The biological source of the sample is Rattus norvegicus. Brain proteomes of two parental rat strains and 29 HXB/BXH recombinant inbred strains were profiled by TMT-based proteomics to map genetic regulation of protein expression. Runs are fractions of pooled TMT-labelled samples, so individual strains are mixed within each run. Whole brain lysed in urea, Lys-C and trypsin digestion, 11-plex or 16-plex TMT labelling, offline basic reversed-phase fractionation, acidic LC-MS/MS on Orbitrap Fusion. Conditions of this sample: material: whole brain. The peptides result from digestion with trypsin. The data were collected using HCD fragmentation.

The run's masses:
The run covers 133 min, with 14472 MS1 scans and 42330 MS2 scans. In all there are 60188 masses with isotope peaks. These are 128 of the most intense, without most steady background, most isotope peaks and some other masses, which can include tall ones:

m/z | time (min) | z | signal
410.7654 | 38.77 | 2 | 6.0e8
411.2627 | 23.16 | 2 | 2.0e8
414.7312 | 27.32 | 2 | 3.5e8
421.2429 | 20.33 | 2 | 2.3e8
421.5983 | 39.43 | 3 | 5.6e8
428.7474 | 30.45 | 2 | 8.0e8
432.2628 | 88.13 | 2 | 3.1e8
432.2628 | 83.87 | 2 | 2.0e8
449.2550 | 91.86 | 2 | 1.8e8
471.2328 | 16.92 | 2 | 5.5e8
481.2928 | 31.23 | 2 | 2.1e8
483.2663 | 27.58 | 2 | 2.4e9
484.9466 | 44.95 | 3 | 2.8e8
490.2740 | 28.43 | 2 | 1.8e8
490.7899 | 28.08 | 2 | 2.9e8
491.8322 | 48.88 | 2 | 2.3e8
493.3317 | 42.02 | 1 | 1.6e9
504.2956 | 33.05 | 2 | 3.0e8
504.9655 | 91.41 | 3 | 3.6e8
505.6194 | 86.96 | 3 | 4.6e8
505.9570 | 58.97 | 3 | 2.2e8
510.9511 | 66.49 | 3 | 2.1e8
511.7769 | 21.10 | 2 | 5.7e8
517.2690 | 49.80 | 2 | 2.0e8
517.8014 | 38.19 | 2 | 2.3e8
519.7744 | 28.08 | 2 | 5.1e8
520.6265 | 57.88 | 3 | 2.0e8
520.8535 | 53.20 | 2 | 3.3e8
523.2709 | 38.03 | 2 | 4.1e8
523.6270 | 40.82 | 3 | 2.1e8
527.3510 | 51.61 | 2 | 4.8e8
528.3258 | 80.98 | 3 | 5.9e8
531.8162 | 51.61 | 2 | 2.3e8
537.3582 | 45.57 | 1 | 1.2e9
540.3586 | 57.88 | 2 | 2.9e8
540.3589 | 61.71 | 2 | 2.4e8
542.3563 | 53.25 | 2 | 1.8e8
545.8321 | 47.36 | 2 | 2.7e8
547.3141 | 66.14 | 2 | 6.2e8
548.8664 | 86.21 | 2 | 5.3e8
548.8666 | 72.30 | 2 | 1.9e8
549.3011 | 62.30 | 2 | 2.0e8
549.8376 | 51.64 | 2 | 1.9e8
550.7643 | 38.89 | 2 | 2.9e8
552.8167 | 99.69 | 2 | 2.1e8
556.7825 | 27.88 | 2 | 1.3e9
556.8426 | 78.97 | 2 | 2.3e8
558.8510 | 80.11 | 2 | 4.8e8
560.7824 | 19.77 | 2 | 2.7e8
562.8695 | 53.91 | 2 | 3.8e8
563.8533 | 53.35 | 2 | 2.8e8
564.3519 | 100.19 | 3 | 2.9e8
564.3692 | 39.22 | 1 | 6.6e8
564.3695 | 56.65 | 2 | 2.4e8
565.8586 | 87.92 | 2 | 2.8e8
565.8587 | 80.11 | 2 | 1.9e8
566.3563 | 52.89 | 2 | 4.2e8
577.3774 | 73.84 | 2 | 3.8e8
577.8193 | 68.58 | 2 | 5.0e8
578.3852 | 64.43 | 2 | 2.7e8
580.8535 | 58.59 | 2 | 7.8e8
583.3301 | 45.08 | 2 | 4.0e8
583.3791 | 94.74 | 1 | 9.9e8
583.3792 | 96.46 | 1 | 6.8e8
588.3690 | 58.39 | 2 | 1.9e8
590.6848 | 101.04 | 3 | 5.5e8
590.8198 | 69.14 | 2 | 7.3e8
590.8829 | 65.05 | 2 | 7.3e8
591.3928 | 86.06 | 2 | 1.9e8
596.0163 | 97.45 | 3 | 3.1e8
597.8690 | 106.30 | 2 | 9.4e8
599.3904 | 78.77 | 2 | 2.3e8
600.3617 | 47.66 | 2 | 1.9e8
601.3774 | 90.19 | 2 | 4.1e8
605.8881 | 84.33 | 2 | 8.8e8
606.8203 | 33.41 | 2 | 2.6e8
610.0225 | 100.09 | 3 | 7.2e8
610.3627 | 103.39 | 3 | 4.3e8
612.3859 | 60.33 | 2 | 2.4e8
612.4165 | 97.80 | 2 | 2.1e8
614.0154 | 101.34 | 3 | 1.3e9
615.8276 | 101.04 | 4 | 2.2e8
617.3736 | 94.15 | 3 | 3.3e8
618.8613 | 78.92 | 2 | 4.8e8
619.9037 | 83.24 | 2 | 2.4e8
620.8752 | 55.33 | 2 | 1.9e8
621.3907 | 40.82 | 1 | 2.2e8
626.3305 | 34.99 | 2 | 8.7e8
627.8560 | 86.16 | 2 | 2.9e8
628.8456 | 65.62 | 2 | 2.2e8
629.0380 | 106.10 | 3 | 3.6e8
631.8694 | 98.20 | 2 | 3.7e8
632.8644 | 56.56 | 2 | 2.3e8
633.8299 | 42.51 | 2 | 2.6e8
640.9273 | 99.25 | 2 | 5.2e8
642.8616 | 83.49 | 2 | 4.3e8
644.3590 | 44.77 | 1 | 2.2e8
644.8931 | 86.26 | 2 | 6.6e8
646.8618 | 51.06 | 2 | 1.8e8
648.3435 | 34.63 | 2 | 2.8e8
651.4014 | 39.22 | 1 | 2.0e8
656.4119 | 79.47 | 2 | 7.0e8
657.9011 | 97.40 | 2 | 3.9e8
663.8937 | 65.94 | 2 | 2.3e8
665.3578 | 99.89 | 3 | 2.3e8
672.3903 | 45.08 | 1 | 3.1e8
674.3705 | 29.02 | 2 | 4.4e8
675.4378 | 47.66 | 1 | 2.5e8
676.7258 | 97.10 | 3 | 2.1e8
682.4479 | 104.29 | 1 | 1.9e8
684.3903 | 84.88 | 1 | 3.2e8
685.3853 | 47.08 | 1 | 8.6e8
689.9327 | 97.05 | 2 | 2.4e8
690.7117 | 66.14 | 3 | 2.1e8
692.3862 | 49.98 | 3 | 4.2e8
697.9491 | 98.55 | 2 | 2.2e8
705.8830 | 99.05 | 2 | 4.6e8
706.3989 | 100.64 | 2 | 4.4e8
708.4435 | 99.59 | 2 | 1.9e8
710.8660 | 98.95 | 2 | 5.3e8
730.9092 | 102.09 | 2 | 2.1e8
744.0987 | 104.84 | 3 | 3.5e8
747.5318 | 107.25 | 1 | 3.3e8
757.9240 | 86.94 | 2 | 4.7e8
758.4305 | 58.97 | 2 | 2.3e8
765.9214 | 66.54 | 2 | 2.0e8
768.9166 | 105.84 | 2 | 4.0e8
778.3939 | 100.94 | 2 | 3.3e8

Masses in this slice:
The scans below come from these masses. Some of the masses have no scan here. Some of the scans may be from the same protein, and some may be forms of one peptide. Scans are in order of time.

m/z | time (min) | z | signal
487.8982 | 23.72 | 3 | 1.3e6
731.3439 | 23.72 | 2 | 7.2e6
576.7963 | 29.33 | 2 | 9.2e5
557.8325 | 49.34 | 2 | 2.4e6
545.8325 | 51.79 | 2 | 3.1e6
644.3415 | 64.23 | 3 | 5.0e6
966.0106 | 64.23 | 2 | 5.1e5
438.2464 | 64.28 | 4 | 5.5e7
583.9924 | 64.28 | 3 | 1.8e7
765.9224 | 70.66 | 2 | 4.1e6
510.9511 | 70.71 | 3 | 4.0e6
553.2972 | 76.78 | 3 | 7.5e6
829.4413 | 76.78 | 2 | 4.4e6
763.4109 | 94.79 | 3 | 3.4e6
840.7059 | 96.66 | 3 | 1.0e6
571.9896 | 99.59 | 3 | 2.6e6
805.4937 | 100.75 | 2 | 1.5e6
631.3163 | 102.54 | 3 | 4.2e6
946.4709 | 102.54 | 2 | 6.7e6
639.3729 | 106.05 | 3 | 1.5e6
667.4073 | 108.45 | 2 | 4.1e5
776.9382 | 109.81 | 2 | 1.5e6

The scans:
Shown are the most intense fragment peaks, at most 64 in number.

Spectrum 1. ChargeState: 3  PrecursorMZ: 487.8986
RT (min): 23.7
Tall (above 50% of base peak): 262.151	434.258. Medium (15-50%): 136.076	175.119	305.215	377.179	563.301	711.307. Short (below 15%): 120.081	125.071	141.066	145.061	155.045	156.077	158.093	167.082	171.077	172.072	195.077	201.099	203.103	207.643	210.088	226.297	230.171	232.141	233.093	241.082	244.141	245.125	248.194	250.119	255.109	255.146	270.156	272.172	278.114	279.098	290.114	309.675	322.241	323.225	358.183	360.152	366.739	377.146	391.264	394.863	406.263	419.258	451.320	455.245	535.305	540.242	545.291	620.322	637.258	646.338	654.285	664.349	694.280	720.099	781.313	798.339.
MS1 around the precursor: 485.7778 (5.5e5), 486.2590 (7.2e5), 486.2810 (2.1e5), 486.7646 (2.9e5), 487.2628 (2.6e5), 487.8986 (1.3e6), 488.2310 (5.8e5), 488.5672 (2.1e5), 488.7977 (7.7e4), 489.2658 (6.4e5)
Best candidate: (tmtpro)-EETSGNYDSR
Assignment confidence: 99%
From: Protein diaphanous homolog 1 (Diaph1, F1M775)
Peak labels:
m/z 175.119: y1
m/z 262.151: y2
m/z 377.179: y3
m/z 540.242: y4
m/z 654.285: y5
m/z 711.307: y6
m/z 798.339: y7
m/z 434.258: b1
m/z 563.301: b2
m/z 664.349: b3
m/z 158.093: y1-NH3
m/z 244.141: y2-H2O
m/z 245.125: y2-NH3
m/z 360.152: y3-NH3
m/z 637.258: y5-NH3
m/z 694.280: y6-NH3
m/z 781.313: y7-NH3
m/z 545.291: b2-H2O
m/z 646.338: b3-H2O
m/z 406.263: a1
m/z 535.305: a2
m/z 145.061: int. SG
m/z 172.072: int. GN
m/z 250.119: int. NY-CO
m/z 278.114: int. NY
m/z 279.098: int. YD
m/z 136.076: imm Y
m/z 305.215: intact tag

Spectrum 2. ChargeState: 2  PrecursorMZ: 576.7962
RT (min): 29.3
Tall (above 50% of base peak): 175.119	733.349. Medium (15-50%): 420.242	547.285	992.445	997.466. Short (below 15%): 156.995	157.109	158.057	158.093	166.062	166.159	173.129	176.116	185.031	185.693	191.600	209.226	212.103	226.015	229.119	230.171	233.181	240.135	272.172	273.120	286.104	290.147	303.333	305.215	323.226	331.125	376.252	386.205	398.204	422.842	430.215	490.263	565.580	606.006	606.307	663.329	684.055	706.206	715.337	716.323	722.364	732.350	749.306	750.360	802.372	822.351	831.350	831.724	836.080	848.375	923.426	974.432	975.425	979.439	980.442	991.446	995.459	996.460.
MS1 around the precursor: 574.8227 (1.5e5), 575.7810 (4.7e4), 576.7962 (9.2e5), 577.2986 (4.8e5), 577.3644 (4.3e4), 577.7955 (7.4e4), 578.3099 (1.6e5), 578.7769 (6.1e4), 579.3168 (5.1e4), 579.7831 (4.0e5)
Best candidate: (tmtpro)-DGEGSLDR
Assignment confidence: 95%
From: RCG51505, isoform CRA_a (Palm3, A6IYB5)
Peak labels:
m/z 175.119: y1
m/z 290.147: y2
m/z 490.263: y4
m/z 547.285: y5
m/z 733.349: y7
m/z 420.242: b1
m/z 606.307: b3
m/z 663.329: b4
m/z 750.360: b5
m/z 157.109: y1-H2O
m/z 158.093: y1-NH3
m/z 273.120: y2-NH3
m/z 386.205: y3-NH3
m/z 715.337: y7-H2O
m/z 716.323: y7-NH3
m/z 732.350: b5-H2O
m/z 722.364: a5
m/z 229.119: int. LD
m/z 331.125: int. GEGS
m/z 305.215: intact tag

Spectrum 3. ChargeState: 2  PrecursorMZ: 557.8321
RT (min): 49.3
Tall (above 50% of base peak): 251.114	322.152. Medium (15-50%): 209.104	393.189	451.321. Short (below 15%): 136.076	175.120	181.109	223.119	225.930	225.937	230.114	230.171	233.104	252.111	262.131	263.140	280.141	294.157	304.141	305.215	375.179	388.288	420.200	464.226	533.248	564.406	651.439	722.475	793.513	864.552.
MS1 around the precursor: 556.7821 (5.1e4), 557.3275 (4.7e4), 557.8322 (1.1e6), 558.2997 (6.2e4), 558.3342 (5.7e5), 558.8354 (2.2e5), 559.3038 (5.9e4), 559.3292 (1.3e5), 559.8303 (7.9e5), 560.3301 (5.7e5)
Best candidate: (ac)-AHAAASIK(tmtpro)
Assignment confidence: 99%
From: Ankyrin 2 (Ank2, A0A0G2KAS9)
Peak labels:
m/z 451.321: y1
m/z 564.406: y2
m/z 651.439: y3
m/z 722.475: y4
m/z 793.513: y5
m/z 864.552: y6
m/z 251.114: b2
m/z 322.152: b3
m/z 393.189: b4
m/z 464.226: b5
m/z 233.104: b2-H2O
m/z 304.141: b3-H2O
m/z 375.179: b4-H2O
m/z 533.248: b6-H2O
m/z 223.119: a2
m/z 294.157: a3
m/z 181.109: int. HA-CO
m/z 209.104: int. HA
m/z 230.114: int. AAS
m/z 280.141: int. HAA
m/z 305.215: intact tag

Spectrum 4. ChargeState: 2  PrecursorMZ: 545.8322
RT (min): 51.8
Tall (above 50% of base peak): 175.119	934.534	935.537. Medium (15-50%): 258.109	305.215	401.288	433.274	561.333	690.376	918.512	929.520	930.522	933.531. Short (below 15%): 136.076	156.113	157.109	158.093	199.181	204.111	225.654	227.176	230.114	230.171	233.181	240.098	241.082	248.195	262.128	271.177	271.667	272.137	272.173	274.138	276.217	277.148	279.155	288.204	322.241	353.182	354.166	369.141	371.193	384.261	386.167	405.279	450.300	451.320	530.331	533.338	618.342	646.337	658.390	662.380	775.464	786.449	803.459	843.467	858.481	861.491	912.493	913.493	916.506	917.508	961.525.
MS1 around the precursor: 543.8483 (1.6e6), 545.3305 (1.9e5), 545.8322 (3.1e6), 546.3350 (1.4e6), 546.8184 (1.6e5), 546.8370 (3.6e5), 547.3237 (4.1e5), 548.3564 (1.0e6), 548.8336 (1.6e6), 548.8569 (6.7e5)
Best candidate: (tmtpro)-GAQEIIR
Assignment confidence: 90%
From: Glia maturation factor beta (Gmfb, A0A8I5ZWW7)
Peak labels:
m/z 175.119: y1
m/z 288.204: y2
m/z 401.288: y3
m/z 530.331: y4
m/z 658.390: y5
m/z 433.274: b2
m/z 561.333: b3
m/z 690.376: b4
m/z 803.459: b5
m/z 157.109: y1-H2O
m/z 158.093: y1-NH3
m/z 271.177: y2-NH3
m/z 384.261: y3-NH3
m/z 405.279: a2
m/z 533.338: a3
m/z 662.380: a4
m/z 775.464: a5
m/z 353.182: int. QEI-H2O
m/z 371.193: int. QEI
m/z 305.215: intact tag

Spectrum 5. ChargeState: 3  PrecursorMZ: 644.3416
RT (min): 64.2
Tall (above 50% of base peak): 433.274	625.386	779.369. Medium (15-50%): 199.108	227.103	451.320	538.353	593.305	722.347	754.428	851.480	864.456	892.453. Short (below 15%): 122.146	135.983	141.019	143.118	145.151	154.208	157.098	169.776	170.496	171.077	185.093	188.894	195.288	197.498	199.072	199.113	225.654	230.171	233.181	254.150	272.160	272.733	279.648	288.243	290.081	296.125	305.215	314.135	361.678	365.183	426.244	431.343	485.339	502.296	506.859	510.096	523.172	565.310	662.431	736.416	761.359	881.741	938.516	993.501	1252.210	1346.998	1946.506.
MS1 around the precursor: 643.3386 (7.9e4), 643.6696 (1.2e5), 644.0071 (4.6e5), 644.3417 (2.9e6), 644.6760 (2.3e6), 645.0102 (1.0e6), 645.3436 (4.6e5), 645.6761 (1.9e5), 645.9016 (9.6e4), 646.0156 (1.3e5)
Best candidate: (tmtpro)-QC(cam)EGITSPESSK(tmtpro)
Assignment confidence: 99%
From: Protein phosphatase methylesterase 1 (Ppme1, Q4FZT2)
Peak labels:
m/z 451.320: y1
m/z 538.353: y2
m/z 625.386: y3
m/z 754.428: y4
m/z 851.480: y5
m/z 426.244: y5(2+)
m/z 938.516: y6
m/z 433.274: b1
m/z 593.305: b2
m/z 722.347: b3
m/z 779.369: b4
m/z 892.453: b5
m/z 993.501: b6
m/z 736.416: y4-H2O
m/z 761.359: b4-H2O
m/z 565.310: a2
m/z 864.456: a5
m/z 157.098: int. SP-CO
m/z 185.093: int. SP
m/z 199.108: int. PE-CO
m/z 227.103: int. PE
m/z 254.150: int. GIT-H2O
m/z 272.160: int. GIT
m/z 290.081: int. C(cam)E
m/z 296.125: int. SPE-H2O
m/z 314.135: int. SPE
m/z 305.215: intact tag

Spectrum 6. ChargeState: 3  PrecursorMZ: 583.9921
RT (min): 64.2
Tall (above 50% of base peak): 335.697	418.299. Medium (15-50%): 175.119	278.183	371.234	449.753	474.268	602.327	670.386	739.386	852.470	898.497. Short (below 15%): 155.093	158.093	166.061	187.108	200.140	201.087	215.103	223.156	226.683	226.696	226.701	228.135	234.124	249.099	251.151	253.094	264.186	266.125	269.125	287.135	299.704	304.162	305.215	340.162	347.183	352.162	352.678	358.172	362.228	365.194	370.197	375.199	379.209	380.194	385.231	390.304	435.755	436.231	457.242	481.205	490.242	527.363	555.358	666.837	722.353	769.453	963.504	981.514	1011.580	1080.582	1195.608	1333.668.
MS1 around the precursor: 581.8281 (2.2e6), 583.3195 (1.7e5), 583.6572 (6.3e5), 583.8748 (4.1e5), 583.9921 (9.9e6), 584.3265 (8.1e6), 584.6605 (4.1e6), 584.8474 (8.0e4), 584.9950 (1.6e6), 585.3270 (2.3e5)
Best candidate: (tmtpro)-LHDVELHQVAER
Assignment confidence: 99%
From: Guanine nucleotide-binding protein subunit beta-5 (Gnb5, P62882)
Peak labels:
m/z 175.119: y1
m/z 304.162: y2
m/z 375.199: y3
m/z 474.268: y4
m/z 602.327: y5
m/z 739.386: y6
m/z 370.197: y6(2+)
m/z 852.470: y7
m/z 981.514: y8
m/z 1080.582: y9
m/z 1195.608: y10
m/z 666.837: y11(2+)
m/z 418.299: b1
m/z 555.358: b2
m/z 278.183: b2(2+)
m/z 670.386: b3
m/z 335.697: b3(2+)
m/z 769.453: b4
m/z 385.231: b4(2+)
m/z 898.497: b5
m/z 449.753: b5(2+)
m/z 1011.580: b6
m/z 158.093: y1-NH3
m/z 287.135: y2-NH3
m/z 358.172: y3-NH3
m/z 457.242: y4-NH3
m/z 722.353: y6-NH3
m/z 963.504: y8-H2O
m/z 390.304: a1
m/z 527.363: a2
m/z 187.108: int. DV-CO
m/z 200.140: int. QV-CO
m/z 201.087: int. AE
m/z 215.103: int. DV
m/z 223.156: int. LH-CO
m/z 228.135: int. QV
m/z 251.151: int. LH
m/z 253.094: int. HD
m/z 266.125: int. HQ
m/z 352.162: int. HDV
m/z 365.194: int. HQV
m/z 379.209: int. LHQ
m/z 380.194: int. ELH
m/z 436.231: int. HQVA
m/z 481.205: int. HDVE
m/z 305.215: intact tag

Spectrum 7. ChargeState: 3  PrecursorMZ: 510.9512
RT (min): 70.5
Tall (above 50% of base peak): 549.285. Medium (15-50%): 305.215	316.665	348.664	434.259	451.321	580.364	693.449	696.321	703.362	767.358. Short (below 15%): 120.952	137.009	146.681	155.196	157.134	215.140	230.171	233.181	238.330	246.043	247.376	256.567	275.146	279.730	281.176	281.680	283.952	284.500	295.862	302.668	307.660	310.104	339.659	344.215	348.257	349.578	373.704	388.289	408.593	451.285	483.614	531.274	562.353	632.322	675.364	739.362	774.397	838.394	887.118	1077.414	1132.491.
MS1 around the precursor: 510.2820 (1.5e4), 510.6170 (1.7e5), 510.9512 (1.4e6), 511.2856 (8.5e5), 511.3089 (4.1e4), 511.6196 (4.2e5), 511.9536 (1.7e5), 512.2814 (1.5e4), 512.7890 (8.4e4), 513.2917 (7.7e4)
Best candidate: (tmtpro)-EDM(ox)AALEK(tmtpro)
Assignment confidence: 99%
From: Tubulin alpha-1A chain (Tuba1a, P68370) (or a close relative)
Peak labels:
m/z 451.321: y1
m/z 580.364: y2
m/z 693.449: y3
m/z 434.259: b1
m/z 549.285: b2
m/z 696.321: b3
m/z 767.358: b4
m/z 838.394: b5
m/z 562.353: y2-H2O
m/z 281.680: y2-H2O(2+)
m/z 531.274: b2-H2O
m/z 632.322: b3-CH4SO
m/z 703.362: b4-CH4SO
m/z 774.397: b5-CH4SO
m/z 739.362: a4
m/z 305.215: intact tag

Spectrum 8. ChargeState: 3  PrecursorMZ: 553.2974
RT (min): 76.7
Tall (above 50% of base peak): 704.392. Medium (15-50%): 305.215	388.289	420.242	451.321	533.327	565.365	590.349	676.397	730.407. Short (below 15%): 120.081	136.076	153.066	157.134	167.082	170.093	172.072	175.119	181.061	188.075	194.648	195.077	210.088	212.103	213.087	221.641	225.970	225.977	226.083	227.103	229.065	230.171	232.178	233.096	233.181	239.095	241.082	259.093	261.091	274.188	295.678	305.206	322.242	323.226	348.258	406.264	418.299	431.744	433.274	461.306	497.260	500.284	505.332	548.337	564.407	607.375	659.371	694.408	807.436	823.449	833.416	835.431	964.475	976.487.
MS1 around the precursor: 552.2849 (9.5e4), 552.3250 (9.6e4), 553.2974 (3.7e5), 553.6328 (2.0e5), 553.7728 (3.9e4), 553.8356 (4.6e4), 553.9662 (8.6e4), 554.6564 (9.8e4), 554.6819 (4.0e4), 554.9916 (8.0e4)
Best candidate: (tmtpro)-DLGNMEENK(tmtpro)
Assignment confidence: 99%
From: CD166 antigen (Alcam, O35112)
Peak labels:
m/z 451.321: y1
m/z 565.365: y2
m/z 694.408: y3
m/z 823.449: y4
m/z 420.242: b1
m/z 533.327: b2
m/z 590.349: b3
m/z 704.392: b4
m/z 835.431: b5
m/z 964.475: b6
m/z 548.337: y2-NH3
m/z 676.397: y3-H2O
m/z 505.332: a2
m/z 807.436: a5
m/z 172.072: int. GN
m/z 233.096: int. ME-CO
m/z 241.082: int. EE-H2O
m/z 259.093: int. EE
m/z 261.091: int. ME
m/z 305.215: intact tag

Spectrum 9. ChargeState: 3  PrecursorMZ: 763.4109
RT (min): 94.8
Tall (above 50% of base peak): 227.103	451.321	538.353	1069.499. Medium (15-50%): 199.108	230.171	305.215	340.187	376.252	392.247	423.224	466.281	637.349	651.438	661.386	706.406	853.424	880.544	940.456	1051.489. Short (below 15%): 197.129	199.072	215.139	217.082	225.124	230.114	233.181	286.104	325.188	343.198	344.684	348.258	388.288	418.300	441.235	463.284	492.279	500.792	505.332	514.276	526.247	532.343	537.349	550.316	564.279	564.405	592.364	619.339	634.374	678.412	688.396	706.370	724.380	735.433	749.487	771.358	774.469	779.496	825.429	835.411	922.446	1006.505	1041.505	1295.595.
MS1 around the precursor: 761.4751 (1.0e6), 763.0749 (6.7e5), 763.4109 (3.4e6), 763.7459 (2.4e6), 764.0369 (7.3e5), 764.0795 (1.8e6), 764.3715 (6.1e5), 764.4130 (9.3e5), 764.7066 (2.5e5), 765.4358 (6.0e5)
Best candidate: (tmtpro)-ASSSSESEPELTQLSK(tmtpro)
Assignment confidence: 99%
From: Ankyrin 2 (Ank2, A0A0G2KAS9)
Peak labels:
m/z 451.321: y1
m/z 538.353: y2
m/z 651.438: y3
m/z 779.496: y4
m/z 880.544: y5
m/z 376.252: b1
m/z 463.284: b2
m/z 550.316: b3
m/z 637.349: b4
m/z 724.380: b5
m/z 853.424: b6
m/z 940.456: b7
m/z 1069.499: b8
m/z 1295.595: b10
m/z 619.339: b4-H2O
m/z 706.370: b5-H2O
m/z 835.411: b6-H2O
m/z 922.446: b7-H2O
m/z 1051.489: b8-H2O
m/z 348.258: a1
m/z 825.429: a6
m/z 1041.505: a8
m/z 197.129: int. LT-H2O
m/z 199.072: int. SE-H2O
m/z 199.108: int. EP-CO
m/z 215.139: int. LT
m/z 217.082: int. SE
m/z 227.103: int. EP
m/z 230.114: int. TQ
m/z 325.188: int. LTQ-H2O
m/z 340.187: int. PEL
m/z 343.198: int. LTQ
m/z 441.235: int. PELT
m/z 305.215: intact tag

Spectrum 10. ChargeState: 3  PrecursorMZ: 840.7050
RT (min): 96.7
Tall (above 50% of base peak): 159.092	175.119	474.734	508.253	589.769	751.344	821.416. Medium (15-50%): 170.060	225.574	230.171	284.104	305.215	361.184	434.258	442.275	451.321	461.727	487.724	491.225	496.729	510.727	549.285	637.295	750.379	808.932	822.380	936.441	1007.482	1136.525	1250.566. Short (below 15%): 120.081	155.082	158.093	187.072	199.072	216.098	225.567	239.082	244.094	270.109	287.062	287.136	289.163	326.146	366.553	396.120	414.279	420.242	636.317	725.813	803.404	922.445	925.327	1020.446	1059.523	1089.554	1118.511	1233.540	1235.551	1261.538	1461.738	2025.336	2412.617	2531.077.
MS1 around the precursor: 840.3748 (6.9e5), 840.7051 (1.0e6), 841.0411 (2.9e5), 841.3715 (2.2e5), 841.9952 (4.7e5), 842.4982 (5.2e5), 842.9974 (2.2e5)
Best candidate: (tmtpro)-EDSDAM(ox)DWNEADALEFGER
Assignment confidence: 90%
From: Olfactory marker protein (Omp, P08523)
Peak labels:
m/z 175.119: y1
m/z 361.184: y3
m/z 508.253: y4
m/z 637.295: y5
m/z 750.379: y6
m/z 821.416: y7
m/z 936.441: y8
m/z 1007.482: y9
m/z 1136.525: y10
m/z 1250.566: y11
m/z 434.258: b1
m/z 549.285: b2
m/z 636.317: b3
m/z 751.344: b4
m/z 822.380: b5
m/z 158.093: y1-NH3
m/z 287.136: y2-NH3
m/z 491.225: y4-NH3
m/z 803.404: y7-H2O
m/z 1118.511: y10-H2O
m/z 1233.540: y11-NH3
m/z 1020.446: b7-CH4SO
m/z 187.072: int. DA
m/z 216.098: int. NE-CO
m/z 244.094: int. NE
m/z 120.081: imm F
m/z 159.092: imm W
m/z 305.215: intact tag

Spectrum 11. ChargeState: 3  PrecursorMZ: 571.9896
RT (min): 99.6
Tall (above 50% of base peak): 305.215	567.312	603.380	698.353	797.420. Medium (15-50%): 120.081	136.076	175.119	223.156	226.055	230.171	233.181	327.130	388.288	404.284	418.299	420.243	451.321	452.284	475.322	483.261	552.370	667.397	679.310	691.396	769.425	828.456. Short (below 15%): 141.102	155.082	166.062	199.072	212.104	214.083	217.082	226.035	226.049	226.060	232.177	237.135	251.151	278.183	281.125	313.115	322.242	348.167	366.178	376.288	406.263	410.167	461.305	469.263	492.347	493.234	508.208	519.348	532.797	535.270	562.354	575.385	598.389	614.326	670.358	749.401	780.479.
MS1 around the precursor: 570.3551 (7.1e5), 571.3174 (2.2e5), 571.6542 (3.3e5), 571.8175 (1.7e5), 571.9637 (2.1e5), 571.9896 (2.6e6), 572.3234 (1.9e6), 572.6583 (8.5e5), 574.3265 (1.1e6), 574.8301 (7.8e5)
Best candidate: (tmtpro)-FDMVHIDTK(tmtpro)
Assignment confidence: 99%
From: Dishevelled associated activator of morphogenesis 2 (Daam2, A0A0G2K988)
Peak labels:
m/z 451.321: y1
m/z 552.370: y2
m/z 667.397: y3
m/z 780.479: y4
m/z 452.284: b1
m/z 567.312: b2
m/z 698.353: b3
m/z 797.420: b4
m/z 670.358: a3
m/z 769.425: a4
m/z 366.178: int. HID
m/z 120.081: imm F
m/z 305.215: intact tag

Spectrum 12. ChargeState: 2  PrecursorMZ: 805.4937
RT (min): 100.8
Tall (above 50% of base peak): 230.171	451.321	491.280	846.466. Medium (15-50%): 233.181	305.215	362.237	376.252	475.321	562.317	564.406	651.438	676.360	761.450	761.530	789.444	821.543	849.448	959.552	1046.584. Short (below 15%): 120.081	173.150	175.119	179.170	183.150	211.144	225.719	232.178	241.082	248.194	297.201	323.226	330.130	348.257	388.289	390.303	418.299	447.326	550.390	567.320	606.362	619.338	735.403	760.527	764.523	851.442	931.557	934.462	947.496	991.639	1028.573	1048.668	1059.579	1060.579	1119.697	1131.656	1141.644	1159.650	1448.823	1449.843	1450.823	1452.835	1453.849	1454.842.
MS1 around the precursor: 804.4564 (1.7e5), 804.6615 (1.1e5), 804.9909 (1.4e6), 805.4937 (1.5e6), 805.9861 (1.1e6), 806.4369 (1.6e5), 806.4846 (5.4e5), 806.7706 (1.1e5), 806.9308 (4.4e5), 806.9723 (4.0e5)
Best candidate: (tmtpro)-ADAGGLGISIK(tmtpro)
Assignment confidence: 99%
From: Alpha-1-syntrophin (Snta1, A0A8J8Y1B9)
Peak labels:
m/z 451.321: y1
m/z 564.406: y2
m/z 651.438: y3
m/z 764.523: y4
m/z 821.543: y5
m/z 1048.668: y8
m/z 376.252: b1
m/z 491.280: b2
m/z 562.317: b3
m/z 619.338: b4
m/z 676.360: b5
m/z 789.444: b6
m/z 846.466: b7
m/z 959.552: b8
m/z 1046.584: b9
m/z 1028.573: b9-H2O
m/z 348.257: a1
m/z 761.450: a6
m/z 931.557: a8
m/z 305.215: intact tag

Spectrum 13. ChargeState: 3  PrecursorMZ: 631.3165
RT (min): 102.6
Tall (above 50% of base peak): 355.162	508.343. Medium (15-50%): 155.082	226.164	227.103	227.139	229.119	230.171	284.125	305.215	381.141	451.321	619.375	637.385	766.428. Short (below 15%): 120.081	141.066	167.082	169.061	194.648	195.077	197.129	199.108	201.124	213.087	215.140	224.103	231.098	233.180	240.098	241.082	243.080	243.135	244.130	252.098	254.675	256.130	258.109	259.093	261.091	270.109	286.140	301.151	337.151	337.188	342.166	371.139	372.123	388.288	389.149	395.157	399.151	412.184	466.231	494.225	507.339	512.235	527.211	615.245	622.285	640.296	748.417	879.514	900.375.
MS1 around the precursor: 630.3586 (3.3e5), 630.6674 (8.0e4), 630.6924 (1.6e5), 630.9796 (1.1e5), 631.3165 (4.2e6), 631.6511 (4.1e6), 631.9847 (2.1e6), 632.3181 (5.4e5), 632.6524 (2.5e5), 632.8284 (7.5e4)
Best candidate: (ac)-ALDGPEQMELEEGK(tmtpro)
Assignment confidence: 99%
From: 26S proteasome regulatory subunit 8 (Psmc5, P62198)
Peak labels:
m/z 451.321: y1
m/z 226.164: y1(2+)
m/z 508.343: y2
m/z 254.675: y2(2+)
m/z 637.385: y3
m/z 766.428: y4
m/z 879.514: y5
m/z 227.139: b2
m/z 342.166: b3
m/z 619.375: y3-H2O
m/z 748.417: y4-H2O
m/z 270.109: int. DGP
m/z 284.125: int. GPE
m/z 286.140: int. LDG
m/z 337.151: int. PEQ-H2O
m/z 355.162: int. PEQ
m/z 371.139: int. EQM-H2O
m/z 389.149: int. EQM
m/z 399.151: int. DGPE
m/z 412.184: int. GPEQ
m/z 615.245: int. PEQME
m/z 305.215: intact tag

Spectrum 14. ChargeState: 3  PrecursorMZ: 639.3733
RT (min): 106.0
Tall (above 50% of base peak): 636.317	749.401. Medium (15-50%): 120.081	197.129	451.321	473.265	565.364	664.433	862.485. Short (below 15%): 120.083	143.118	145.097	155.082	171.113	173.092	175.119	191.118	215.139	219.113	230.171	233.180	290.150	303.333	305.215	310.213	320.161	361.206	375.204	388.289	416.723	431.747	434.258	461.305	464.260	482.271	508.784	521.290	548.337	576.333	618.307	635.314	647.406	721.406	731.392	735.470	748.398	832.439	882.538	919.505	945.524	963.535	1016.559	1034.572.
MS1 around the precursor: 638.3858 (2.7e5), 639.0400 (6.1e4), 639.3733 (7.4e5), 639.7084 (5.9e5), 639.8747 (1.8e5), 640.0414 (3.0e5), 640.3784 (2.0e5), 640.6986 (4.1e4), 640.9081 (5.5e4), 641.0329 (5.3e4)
Best candidate: (tmtpro)-ESDIITAFAVNK(tmtpro)
Assignment confidence: 99%
From: DmX-like protein 1 (Dmxl1, A0A8I5ZU67)
Peak labels:
m/z 451.321: y1
m/z 565.364: y2
m/z 664.433: y3
m/z 735.470: y4
m/z 882.538: y5
m/z 434.258: b1
m/z 521.290: b2
m/z 636.317: b3
m/z 749.401: b4
m/z 862.485: b5
m/z 963.535: b6
m/z 1034.572: b7
m/z 548.337: y2-NH3
m/z 647.406: y3-NH3
m/z 618.307: b3-H2O
m/z 731.392: b4-H2O
m/z 945.524: b6-H2O
m/z 1016.559: b7-H2O
m/z 721.406: a4
m/z 143.118: int. AV-CO
m/z 145.097: int. TA-CO
m/z 155.082: int. TA-H2O
m/z 171.113: int. AV
m/z 173.092: int. TA
m/z 191.118: int. AF-CO
m/z 197.129: int. IT-H2O
m/z 215.139: int. IT
m/z 219.113: int. AF
m/z 290.150: int. AFA
m/z 320.161: int. TAF
m/z 120.081: imm F
m/z 305.215: intact tag

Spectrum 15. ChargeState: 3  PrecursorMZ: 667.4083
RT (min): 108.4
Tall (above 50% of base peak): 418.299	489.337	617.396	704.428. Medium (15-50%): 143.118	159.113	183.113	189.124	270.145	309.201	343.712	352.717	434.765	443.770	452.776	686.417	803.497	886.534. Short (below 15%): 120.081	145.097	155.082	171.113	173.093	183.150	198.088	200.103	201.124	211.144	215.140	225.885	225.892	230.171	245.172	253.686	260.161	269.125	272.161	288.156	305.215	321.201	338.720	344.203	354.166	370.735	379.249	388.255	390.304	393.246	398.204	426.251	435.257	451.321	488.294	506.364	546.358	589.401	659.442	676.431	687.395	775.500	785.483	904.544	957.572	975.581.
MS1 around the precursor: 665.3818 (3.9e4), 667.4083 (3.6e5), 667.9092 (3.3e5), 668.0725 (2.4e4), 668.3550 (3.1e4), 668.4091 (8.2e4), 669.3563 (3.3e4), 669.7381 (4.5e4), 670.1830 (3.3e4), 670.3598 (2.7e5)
Best candidate: unidentified

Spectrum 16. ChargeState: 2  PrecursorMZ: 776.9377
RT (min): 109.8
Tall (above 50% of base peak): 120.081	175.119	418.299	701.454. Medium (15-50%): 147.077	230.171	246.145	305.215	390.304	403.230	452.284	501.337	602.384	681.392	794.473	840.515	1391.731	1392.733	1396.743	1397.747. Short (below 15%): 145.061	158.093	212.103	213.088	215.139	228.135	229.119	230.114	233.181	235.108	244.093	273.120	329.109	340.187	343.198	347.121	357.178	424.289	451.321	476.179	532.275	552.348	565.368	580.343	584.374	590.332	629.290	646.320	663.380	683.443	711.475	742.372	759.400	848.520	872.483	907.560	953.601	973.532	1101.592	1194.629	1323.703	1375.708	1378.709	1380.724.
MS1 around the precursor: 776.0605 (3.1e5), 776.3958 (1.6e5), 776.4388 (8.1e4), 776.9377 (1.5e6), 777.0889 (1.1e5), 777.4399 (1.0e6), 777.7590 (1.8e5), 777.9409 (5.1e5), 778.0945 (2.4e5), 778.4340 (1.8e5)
Best candidate: (tmtpro)-FQTLLNELDR
Assignment confidence: 99%
From: Dishevelled associated activator of morphogenesis 2 (Daam2, A0A0G2K988)
Peak labels:
m/z 175.119: y1
m/z 403.230: y3
m/z 532.275: y4
m/z 646.320: y5
m/z 759.400: y6
m/z 872.483: y7
m/z 973.532: y8
m/z 1101.592: y9
m/z 452.284: b1
m/z 580.343: b2
m/z 681.392: b3
m/z 794.473: b4
m/z 907.560: b5
m/z 158.093: y1-NH3
m/z 273.120: y2-NH3
m/z 629.290: y5-NH3
m/z 742.372: y6-NH3
m/z 663.380: b3-H2O
m/z 424.289: a1
m/z 552.348: a2
m/z 343.198: int. QTL
m/z 357.178: int. LNE
m/z 120.081: imm F
m/z 305.215: intact tag

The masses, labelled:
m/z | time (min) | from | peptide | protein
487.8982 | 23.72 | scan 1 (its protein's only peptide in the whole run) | (tmtpro)-EETSGNYDSR | Diaph1 (rests on one peptide)
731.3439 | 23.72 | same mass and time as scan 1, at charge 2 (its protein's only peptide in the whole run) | (tmtpro)-EETSGNYDSR | Diaph1 (rests on one peptide)
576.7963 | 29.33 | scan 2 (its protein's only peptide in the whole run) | (tmtpro)-DGEGSLDR | Palm3 (rests on one peptide)
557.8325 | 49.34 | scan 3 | (ac)-AHAAASIK(tmtpro) | Ank2
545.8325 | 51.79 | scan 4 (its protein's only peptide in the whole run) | (tmtpro)-GAQEIIR | Gmfb (rests on one peptide)
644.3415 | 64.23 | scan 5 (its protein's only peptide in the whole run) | (tmtpro)-QC(cam)EGITSPESSK(tmtpro) | Ppme1 (rests on one peptide)
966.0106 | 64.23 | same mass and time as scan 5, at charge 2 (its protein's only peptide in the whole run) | (tmtpro)-QC(cam)EGITSPESSK(tmtpro) | Ppme1 (rests on one peptide)
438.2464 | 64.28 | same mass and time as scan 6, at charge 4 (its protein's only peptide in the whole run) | (tmtpro)-LHDVELHQVAER | Gnb5 (rests on one peptide)
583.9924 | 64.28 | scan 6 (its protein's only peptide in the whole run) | (tmtpro)-LHDVELHQVAER | Gnb5 (rests on one peptide)
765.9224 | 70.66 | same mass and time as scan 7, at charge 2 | (tmtpro)-EDM(ox)AALEK(tmtpro) | Tuba1a (or a close relative)
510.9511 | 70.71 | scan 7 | (tmtpro)-EDM(ox)AALEK(tmtpro) | Tuba1a (or a close relative)
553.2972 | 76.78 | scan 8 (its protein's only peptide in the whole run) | (tmtpro)-DLGNMEENK(tmtpro) | Alcam (rests on one peptide)
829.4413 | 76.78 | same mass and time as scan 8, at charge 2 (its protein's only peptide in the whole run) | (tmtpro)-DLGNMEENK(tmtpro) | Alcam (rests on one peptide)
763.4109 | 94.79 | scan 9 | (tmtpro)-ASSSSESEPELTQLSK(tmtpro) | Ank2
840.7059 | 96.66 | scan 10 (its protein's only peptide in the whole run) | (tmtpro)-EDSDAM(ox)DWNEADALEFGER | Omp (rests on one peptide)
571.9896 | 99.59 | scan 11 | (tmtpro)-FDMVHIDTK(tmtpro) | Daam2
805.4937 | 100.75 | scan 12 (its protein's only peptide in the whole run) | (tmtpro)-ADAGGLGISIK(tmtpro) | Snta1 (rests on one peptide)
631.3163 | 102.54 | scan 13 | (ac)-ALDGPEQMELEEGK(tmtpro) | Psmc5
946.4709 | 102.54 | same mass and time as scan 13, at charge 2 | (ac)-ALDGPEQMELEEGK(tmtpro) | Psmc5
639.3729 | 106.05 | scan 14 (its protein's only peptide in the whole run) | (tmtpro)-ESDIITAFAVNK(tmtpro) | Dmxl1 (rests on one peptide)
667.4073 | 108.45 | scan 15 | not assigned | -
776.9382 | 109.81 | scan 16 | (tmtpro)-FQTLLNELDR | Daam2

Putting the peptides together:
- Scans 3 and 9: 2 peptides of Ankyrin 2 (Ank2, A0A0G2KAS9). These scans cover residues 2-9 and 2672-2687 of its 4013 residues.
- Scans 11 and 16: 2 peptides of Dishevelled associated activator of morphogenesis 2 (Daam2, A0A0G2K988). These scans cover residues 253-262 and 346-354 of its 1115 residues.